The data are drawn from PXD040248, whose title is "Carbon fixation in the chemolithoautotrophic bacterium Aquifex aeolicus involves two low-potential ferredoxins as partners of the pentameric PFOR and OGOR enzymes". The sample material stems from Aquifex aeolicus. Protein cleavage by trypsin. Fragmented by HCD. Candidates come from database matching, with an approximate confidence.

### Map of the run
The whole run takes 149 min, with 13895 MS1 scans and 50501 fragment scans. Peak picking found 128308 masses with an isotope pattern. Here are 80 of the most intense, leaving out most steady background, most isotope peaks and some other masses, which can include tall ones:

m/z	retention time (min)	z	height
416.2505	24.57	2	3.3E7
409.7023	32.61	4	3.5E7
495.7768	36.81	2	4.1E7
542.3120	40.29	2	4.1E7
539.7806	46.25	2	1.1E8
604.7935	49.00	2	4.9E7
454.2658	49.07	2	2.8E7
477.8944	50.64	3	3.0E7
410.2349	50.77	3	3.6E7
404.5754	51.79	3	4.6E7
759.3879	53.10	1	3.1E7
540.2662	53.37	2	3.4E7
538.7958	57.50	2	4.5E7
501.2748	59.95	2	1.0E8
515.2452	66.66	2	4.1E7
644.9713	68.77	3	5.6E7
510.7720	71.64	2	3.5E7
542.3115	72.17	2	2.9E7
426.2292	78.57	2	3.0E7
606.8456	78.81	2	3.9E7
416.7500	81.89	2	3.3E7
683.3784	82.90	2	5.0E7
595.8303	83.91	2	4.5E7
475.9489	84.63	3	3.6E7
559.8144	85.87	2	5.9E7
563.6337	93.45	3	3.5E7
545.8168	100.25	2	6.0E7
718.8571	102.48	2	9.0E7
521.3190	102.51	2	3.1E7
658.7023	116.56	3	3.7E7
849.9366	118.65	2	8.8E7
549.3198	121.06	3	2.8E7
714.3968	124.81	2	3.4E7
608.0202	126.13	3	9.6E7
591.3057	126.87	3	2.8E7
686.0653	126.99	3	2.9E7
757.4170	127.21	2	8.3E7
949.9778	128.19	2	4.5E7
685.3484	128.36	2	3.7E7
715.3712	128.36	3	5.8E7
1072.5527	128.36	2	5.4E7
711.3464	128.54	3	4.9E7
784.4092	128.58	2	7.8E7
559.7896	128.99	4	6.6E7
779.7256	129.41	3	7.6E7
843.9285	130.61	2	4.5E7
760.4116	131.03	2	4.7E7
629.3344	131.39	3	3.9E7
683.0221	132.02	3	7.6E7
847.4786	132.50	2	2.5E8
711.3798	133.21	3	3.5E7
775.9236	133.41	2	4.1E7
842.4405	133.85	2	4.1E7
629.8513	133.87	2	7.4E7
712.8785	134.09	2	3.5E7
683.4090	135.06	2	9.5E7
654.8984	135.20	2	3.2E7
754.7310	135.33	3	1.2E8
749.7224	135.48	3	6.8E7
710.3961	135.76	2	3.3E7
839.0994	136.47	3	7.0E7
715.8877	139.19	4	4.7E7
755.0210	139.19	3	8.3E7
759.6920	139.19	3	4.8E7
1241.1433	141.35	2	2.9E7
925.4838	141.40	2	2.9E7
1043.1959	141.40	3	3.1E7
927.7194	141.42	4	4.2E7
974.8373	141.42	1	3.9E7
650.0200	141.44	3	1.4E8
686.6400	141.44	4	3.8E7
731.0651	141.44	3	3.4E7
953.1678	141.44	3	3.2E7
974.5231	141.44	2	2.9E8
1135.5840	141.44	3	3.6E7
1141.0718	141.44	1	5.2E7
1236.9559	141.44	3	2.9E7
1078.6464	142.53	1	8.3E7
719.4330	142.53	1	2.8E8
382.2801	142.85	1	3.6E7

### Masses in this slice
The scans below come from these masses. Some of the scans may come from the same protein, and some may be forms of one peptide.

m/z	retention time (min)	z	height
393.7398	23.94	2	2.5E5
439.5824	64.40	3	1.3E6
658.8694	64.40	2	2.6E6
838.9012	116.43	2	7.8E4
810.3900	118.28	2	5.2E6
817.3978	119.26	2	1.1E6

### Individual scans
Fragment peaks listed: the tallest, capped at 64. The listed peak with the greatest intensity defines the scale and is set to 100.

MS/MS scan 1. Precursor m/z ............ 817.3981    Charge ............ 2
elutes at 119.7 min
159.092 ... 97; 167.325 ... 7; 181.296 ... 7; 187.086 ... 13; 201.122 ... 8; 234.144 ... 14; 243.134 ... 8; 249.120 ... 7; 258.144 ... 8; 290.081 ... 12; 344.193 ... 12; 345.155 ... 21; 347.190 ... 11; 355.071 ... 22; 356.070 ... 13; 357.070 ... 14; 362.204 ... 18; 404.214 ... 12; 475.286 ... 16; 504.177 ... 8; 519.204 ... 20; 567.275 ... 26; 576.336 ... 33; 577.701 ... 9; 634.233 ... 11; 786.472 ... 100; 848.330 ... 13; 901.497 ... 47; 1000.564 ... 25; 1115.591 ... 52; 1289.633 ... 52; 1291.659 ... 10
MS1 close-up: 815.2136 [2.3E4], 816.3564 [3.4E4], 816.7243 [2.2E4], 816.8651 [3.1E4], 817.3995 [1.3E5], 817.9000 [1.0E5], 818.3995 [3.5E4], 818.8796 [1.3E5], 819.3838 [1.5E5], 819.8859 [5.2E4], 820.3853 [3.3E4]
Best match: TGWC[+71.0371]DVDPITLQSK
Chance of being right: 75%
Runners-up: TGWC[+71.0371]DVDPLTLQSK - 15%
Peak identities, assuming the first: imm. W at 159.092, y2 at 234.144, internal C[+71.0371]D at 290.081, y3-H2O at 344.193, b3 at 345.155, y3 at 362.204, y4 at 475.286, internal C[+71.0371]DVD at 504.177, b4 at 519.204, y5 at 576.336, b5 at 634.233, y7 at 786.472, b7 at 848.330, y8 at 901.497, y9 at 1000.564, y10 at 1115.591, y11 at 1289.633

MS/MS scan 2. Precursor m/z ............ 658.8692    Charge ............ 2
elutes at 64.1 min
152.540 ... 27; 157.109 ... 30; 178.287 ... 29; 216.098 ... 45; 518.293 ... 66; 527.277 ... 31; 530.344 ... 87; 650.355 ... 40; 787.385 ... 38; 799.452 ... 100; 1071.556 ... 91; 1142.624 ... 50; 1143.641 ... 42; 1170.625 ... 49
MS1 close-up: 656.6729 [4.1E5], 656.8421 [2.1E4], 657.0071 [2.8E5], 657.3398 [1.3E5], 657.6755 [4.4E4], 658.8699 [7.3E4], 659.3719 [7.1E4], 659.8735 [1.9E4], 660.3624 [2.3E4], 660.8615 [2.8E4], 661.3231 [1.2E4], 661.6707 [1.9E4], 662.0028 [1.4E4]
Best match: RIFIPGDANSVK
Chance of being right: 90%
Peak identities: y5 at 518.293, b10-H2O++ at 527.277, b4 at 530.344, parent-NH3++ at 650.355, b7 at 799.452, b10 at 1071.556, y11-H2O at 1142.624, b11 at 1170.625

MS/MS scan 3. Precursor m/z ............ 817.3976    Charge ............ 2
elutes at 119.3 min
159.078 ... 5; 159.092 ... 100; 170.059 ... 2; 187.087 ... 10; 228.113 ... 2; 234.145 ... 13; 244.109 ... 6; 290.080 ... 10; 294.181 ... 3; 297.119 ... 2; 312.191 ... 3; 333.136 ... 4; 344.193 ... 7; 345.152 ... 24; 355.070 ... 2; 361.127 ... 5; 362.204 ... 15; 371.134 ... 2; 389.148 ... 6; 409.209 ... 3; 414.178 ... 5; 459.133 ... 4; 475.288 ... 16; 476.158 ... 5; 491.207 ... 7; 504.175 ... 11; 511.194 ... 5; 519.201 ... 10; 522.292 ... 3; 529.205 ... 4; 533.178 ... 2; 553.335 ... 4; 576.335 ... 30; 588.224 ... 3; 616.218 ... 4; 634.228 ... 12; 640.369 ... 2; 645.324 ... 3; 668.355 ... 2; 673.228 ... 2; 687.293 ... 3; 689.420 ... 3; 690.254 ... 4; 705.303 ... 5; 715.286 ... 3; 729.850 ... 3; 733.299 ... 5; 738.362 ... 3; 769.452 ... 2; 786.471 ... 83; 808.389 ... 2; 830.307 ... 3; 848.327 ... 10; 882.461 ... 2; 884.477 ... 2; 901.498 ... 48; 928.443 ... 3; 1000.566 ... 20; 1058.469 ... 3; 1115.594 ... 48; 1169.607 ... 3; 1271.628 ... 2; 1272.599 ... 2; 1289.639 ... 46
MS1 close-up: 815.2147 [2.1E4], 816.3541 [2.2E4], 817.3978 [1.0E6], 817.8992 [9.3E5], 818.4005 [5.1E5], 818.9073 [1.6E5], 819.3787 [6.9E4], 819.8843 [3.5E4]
Best match: TGWC[+71.0371]DVDPITLQSK
Chance of being right: 75%
Runners-up: TGWC[+71.0371]DVDPLTLQSK - 15%
Peak identities, assuming the first: b2 at 159.078, imm. W at 159.092, y2 at 234.145, internal GW at 244.109, internal C[+71.0371]D at 290.080, internal PIT-H2O at 294.181, internal PIT at 312.191, y3-H2O at 344.193, b3 at 345.152, y3 at 362.204, internal C[+71.0371]DV at 389.148, y4 at 475.288, internal WC[+71.0371]D at 476.158, a4 at 491.207, internal C[+71.0371]DVD at 504.175, b4 at 519.201, internal GWC[+71.0371]D at 533.178, internal PITLQ at 553.335, y5 at 576.335, b5-H2O at 616.218, b5 at 634.228, internal PITLQS at 640.369, y11++ at 645.324, y6 at 689.420, a6 at 705.303, b6-H2O at 715.286, y12-NH3++ at 729.850, b6 at 733.299, y12++ at 738.362, y7-NH3 at 769.452, y7 at 786.471, parent-H2O++ at 808.389, b7-H2O at 830.307, b7 at 848.327, y8-NH3 at 884.477, y8 at 901.498, y9 at 1000.566, b9 at 1058.469, y10 at 1115.594, y11-H2O at 1271.628, b11 at 1272.599, y11 at 1289.639

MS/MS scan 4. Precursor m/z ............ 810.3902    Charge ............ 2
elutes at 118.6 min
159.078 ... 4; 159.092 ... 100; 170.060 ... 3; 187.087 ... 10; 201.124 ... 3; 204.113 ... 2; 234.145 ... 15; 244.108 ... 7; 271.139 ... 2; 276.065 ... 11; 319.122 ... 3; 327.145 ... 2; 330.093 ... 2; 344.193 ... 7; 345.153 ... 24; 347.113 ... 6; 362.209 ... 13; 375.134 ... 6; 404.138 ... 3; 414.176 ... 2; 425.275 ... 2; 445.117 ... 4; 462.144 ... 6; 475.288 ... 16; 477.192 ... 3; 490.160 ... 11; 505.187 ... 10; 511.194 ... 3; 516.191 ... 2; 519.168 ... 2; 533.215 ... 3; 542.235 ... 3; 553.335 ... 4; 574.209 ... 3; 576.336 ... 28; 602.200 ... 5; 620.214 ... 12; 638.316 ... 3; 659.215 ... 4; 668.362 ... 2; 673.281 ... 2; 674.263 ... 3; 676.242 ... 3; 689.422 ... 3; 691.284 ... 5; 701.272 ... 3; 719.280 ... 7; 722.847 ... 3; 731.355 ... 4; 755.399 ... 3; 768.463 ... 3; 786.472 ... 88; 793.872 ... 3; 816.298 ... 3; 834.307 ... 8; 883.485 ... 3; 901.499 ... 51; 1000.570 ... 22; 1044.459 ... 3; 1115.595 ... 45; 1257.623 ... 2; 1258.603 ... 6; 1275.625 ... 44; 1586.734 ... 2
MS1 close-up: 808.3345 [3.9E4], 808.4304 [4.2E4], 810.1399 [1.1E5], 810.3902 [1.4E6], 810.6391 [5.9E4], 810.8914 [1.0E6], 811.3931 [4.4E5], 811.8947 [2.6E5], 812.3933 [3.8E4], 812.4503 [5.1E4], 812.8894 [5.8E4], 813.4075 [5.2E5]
Best match: TGWC[+57.0215]DVDPITLQSK
Chance of being right: 75%
Runners-up: TGWC[+57.0215]DVDPLTLQSK - 25%
Peak identities, assuming the first: b2 at 159.078, imm. W at 159.092, y2 at 234.145, internal GW at 244.108, internal C[+57.0215]D at 276.065, b3-H2O at 327.145, y3-H2O at 344.193, b3 at 345.153, internal C[+57.0215]DV at 375.134, internal GWC[+57.0215] at 404.138, internal PITL at 425.275, internal WC[+57.0215]D at 462.144, y4 at 475.288, a4 at 477.192, internal C[+57.0215]DVD at 490.160, b4 at 505.187, internal GWC[+57.0215]D at 519.168, internal PITLQ at 553.335, y5 at 576.336, b5-H2O at 602.200, b5 at 620.214, y11++ at 638.316, y6 at 689.422, a6 at 691.284, b6-H2O at 701.272, b6 at 719.280, y12-NH3++ at 722.847, y12++ at 731.355, y7-H2O at 768.463, y7 at 786.472, b7-H2O at 816.298, b7 at 834.307, y8-H2O at 883.485, y8 at 901.499, y9 at 1000.570, y10 at 1115.595, y11-H2O at 1257.623, y11-NH3 at 1258.603, y11 at 1275.625

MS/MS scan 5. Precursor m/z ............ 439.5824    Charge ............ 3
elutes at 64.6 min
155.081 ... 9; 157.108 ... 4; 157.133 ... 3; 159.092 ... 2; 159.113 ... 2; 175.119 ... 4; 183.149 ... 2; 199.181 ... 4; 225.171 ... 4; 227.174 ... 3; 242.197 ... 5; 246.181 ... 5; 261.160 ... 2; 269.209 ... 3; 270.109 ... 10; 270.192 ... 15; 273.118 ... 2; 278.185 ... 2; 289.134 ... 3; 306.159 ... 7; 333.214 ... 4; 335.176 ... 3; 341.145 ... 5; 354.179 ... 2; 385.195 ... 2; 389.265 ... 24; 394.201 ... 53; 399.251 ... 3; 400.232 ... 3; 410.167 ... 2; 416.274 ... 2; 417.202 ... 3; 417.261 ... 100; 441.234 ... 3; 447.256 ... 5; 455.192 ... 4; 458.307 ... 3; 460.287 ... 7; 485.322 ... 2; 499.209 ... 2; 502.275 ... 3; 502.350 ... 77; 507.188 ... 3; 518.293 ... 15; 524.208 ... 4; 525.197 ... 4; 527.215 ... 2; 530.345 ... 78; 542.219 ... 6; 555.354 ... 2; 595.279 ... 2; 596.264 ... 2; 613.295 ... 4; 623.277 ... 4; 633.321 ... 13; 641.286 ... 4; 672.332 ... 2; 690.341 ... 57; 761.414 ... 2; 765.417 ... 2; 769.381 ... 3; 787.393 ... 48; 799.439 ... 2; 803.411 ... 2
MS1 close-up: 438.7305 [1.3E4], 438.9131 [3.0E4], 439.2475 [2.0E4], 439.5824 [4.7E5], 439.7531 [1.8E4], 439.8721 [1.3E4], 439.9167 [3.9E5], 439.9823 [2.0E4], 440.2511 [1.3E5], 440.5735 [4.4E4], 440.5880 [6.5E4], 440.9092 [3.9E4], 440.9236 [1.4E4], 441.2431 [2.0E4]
Same neutral mass as scan 2, at another charge and at about the same time. The peaks in common include scan 2's b4, b7 and y5.
Best match: RIFIPGDANSVK
Chance of being right: 99%
Peak identities: internal PG at 155.081, a2 at 242.197, y2 at 246.181, internal IF at 261.160, internal PGD at 270.109, b2 at 270.192, internal ANS at 273.118, y3 at 333.214, internal PGDA at 341.145, y8-H2O++ at 385.195, a3 at 389.265, y8++ at 394.201, b3-H2O at 399.251, b3 at 417.261, y4 at 447.256, internal PGDAN at 455.192, a4 at 502.350, y5 at 518.293, b4 at 530.345, internal PGDANS at 542.219, y6 at 633.321, y7-H2O at 672.332, y7 at 690.341, y8-H2O at 769.381, y8 at 787.393, b7 at 799.439

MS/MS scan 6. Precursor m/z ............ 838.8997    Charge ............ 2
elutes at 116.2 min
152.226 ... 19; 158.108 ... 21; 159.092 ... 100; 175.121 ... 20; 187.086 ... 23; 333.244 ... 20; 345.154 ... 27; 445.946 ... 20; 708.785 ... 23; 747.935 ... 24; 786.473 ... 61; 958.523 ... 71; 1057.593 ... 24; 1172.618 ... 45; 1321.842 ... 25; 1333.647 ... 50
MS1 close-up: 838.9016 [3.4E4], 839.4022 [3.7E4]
Best match: TGWC[+57.0215]DVD[+57.0215]PITLQSK
Chance of being right: 35%
Runners-up: TGWC[+57.0215]DVD[+57.0215]PLTLQSK - 5%
Peak identities, assuming the first: imm. W at 159.092, b3 at 345.154, y7 at 786.473, y8 at 958.523, y9 at 1057.593, y10 at 1172.618

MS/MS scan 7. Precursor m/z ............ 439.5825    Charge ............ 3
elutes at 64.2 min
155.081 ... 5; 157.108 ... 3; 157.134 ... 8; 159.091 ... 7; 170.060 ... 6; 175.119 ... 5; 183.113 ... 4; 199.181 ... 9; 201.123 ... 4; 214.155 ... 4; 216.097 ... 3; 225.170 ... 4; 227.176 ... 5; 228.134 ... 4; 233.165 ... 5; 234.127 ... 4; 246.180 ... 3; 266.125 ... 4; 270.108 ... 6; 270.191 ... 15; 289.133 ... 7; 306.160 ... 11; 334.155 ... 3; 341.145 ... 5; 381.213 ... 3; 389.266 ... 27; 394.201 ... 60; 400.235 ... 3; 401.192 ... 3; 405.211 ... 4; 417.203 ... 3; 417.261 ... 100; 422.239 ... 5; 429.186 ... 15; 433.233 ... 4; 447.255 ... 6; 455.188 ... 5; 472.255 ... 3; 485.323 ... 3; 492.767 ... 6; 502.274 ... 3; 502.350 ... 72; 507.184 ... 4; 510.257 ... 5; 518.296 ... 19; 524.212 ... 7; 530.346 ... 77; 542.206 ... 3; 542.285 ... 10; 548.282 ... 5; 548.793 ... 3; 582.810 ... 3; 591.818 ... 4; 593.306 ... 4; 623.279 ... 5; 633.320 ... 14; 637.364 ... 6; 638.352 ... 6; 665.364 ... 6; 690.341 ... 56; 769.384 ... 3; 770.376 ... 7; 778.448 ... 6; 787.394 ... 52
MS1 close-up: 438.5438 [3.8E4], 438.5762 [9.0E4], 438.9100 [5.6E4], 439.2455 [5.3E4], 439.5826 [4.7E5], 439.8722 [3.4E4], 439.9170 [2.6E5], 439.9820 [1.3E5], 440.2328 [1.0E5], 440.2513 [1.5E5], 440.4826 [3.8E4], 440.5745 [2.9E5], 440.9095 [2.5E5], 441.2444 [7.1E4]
The same precursor as scan 5 and at about the same time. Shared peaks include scan 5's b4, y2, y4, y5, y6, y7, y8 and y8++.
Best match: RIFIPGDANSVK
Chance of being right: 99%
Peak identities: internal PG at 155.081, y2 at 246.180, internal PGD at 270.108, b2 at 270.191, internal PGDA at 341.145, a3 at 389.266, y8++ at 394.201, b3-NH3 at 400.235, b3 at 417.261, y4 at 447.255, internal PGDAN at 455.188, b9++ at 492.767, a4 at 502.350, y5 at 518.296, b4 at 530.346, y6 at 633.320, y7 at 690.341, y8-H2O at 769.384, y8 at 787.394
Looks chimeric with: HGAYLLDKFQK [z=3] - b3 at 266.125, y3 at 422.239, b4 at 429.186, y5 at 665.364, y6 at 778.448

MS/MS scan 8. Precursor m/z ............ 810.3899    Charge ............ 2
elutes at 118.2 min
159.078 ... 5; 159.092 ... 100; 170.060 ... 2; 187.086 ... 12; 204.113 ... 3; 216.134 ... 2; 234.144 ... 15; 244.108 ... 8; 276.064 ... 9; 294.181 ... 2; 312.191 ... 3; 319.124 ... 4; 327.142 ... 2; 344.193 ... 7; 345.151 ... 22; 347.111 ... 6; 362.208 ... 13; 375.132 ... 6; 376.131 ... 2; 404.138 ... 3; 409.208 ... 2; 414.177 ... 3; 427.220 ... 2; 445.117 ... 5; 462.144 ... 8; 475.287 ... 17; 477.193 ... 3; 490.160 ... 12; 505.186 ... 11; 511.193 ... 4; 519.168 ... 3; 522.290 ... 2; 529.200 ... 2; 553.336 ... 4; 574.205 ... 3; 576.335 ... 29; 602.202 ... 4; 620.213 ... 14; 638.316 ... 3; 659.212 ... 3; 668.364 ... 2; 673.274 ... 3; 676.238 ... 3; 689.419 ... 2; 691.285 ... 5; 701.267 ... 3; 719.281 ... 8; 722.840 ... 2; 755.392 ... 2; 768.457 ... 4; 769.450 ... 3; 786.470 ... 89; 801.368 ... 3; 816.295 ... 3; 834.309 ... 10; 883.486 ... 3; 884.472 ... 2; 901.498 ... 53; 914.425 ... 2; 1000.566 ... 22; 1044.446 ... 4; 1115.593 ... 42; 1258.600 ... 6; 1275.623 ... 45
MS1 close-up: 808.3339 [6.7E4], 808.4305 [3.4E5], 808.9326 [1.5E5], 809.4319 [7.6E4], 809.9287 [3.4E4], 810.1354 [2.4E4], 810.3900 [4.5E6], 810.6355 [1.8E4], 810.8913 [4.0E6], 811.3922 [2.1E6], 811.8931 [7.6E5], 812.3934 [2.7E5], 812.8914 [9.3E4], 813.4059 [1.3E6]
Best match: TGWC[+57.0215]DVDPITLQSK
Chance of being right: 75%
Runners-up: TGWC[+57.0215]DVDPLTLQSK - 25%
Peak identities, assuming the first: b2 at 159.078, imm. W at 159.092, y2-H2O at 216.134, y2 at 234.144, internal GW at 244.108, internal C[+57.0215]D at 276.064, internal PIT-H2O at 294.181, internal PIT at 312.191, b3-H2O at 327.142, y3-H2O at 344.193, internal C[+57.0215]DV at 375.132, internal GWC[+57.0215] at 404.138, internal DPIT at 427.220, internal WC[+57.0215]D at 462.144, y4 at 475.287, a4 at 477.193, internal C[+57.0215]DVD at 490.160, b4 at 505.186, internal GWC[+57.0215]D at 519.168, internal PITLQ at 553.336, y5 at 576.335, b5-H2O at 602.202, b5 at 620.213, y11++ at 638.316, y6 at 689.419, a6 at 691.285, b6-H2O at 701.267, b6 at 719.281, y12-NH3++ at 722.840, y7-H2O at 768.457, y7-NH3 at 769.450, y7 at 786.470, b7-H2O at 816.295, b7 at 834.309, y8-H2O at 883.486, y8-NH3 at 884.472, y8 at 901.498, y9 at 1000.566, b9 at 1044.446, y10 at 1115.593, y11 at 1275.623

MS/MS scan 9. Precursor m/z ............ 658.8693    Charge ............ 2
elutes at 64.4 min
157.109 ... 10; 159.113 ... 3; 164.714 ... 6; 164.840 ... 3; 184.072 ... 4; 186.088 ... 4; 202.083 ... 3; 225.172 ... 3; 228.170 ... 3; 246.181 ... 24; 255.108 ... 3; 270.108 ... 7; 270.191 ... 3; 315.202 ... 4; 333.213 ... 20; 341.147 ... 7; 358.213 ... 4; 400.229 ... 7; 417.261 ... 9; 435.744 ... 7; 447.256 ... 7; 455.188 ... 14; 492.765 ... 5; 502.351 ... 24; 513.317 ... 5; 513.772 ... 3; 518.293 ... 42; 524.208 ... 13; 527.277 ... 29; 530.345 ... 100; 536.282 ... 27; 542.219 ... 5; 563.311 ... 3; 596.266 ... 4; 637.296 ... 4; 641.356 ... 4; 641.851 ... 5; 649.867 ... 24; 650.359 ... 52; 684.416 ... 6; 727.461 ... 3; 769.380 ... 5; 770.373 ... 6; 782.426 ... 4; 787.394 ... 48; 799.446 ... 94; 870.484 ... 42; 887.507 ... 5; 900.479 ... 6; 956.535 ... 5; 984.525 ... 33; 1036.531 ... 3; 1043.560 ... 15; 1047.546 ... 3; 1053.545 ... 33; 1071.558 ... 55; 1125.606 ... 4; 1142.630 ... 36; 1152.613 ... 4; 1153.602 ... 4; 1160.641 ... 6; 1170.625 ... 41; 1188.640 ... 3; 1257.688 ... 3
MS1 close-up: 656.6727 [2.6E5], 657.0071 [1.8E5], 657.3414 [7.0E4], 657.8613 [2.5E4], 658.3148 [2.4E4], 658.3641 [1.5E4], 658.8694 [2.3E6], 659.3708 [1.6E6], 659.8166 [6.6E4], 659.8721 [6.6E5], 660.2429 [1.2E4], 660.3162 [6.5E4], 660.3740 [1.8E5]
Same precursor as scan 2 and at about the same time. Shared peaks include scan 2's b4, b7, b10, b11 and y5.
Best match: RIFIPGDANSVK
Chance of being right: 99%
Peak identities: internal NS-H2O at 184.072, internal AN at 186.088, internal NS at 202.083, y2-H2O at 228.170, y2 at 246.181, internal PGD at 270.108, b2 at 270.191, y3-H2O at 315.202, y3 at 333.213, internal PGDA at 341.147, internal FIP at 358.213, b7++ at 400.229, b3 at 417.261, b8++ at 435.744, y4 at 447.256, internal PGDAN at 455.188, b9++ at 492.765, a4 at 502.351, b4-NH3 at 513.317, y5 at 518.293, b10-H2O++ at 527.277, b4 at 530.345, b10++ at 536.282, internal PGDANS at 542.219, parent-H2O++ at 649.867, parent-NH3++ at 650.359, b6 at 684.416, y8-H2O at 769.380, y8-NH3 at 770.373, b7-NH3 at 782.426, y8 at 787.394, b7 at 799.446, b8 at 870.484, y9 at 900.479, a9 at 956.535, b9 at 984.525, a10 at 1043.560, y10 at 1047.546, b10-H2O at 1053.545, b10 at 1071.558, y11-H2O at 1142.630, b11-H2O at 1152.613, b11-NH3 at 1153.602, y11 at 1160.641, b11 at 1170.625

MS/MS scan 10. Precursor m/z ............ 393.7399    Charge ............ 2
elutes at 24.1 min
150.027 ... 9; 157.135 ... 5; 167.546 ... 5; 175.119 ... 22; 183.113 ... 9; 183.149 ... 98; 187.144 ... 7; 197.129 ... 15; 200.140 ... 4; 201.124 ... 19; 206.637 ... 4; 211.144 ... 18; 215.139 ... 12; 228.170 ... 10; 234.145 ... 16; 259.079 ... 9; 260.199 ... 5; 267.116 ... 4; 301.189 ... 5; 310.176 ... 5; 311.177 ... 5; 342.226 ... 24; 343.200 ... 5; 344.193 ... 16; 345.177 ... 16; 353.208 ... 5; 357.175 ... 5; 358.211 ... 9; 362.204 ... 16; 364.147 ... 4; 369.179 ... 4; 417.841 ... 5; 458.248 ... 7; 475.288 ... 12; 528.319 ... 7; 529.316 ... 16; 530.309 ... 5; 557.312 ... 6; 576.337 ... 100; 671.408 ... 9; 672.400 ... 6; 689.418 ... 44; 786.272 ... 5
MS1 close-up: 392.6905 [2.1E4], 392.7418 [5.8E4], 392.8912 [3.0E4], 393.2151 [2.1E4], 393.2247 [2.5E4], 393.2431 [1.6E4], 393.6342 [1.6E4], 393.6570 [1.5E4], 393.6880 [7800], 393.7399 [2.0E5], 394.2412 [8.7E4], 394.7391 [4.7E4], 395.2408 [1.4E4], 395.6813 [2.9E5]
Best match: PITLQSK
Chance of being right: 80%
Runners-up: PLTLQSK - 15%
Peak identities, assuming the first: a2 at 183.149, internal IT-CO at 187.144, internal IT-H2O at 197.129, b2 at 211.144, internal IT at 215.139, y2 at 234.145, internal TLQ at 343.200, y3-H2O at 344.193, y3-NH3 at 345.177, y3 at 362.204, y4 at 475.288, y5 at 576.337, y6-H2O at 671.408, y6-NH3 at 672.400, y6 at 689.418

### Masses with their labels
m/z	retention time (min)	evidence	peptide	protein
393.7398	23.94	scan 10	PITLQSK (I or L uncertain)	dhsU
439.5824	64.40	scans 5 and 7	RIFIPGDANSVK	dhsU
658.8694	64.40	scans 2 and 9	RIFIPGDANSVK	dhsU
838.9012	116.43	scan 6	TGWC[+57.0215]DVD[+57.0215]PITLQSK (only a guess)	dhsU, if the peptide is right
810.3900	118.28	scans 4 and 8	TGWC[+57.0215]DVDPITLQSK (I or L uncertain)	dhsU
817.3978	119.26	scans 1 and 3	TGWC[+71.0371]DVDPITLQSK (I or L uncertain)	dhsU

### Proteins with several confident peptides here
- Scans 1, 2, 3, 4, 5, 7, 8, 9 and 10: 3 peptides of Flavocytochrome C sulfide dehydrogenase (dhsU, O66598). These scans cover residues 308-321 and 325-336 of its 436 residues. Scan 6 may belong here too.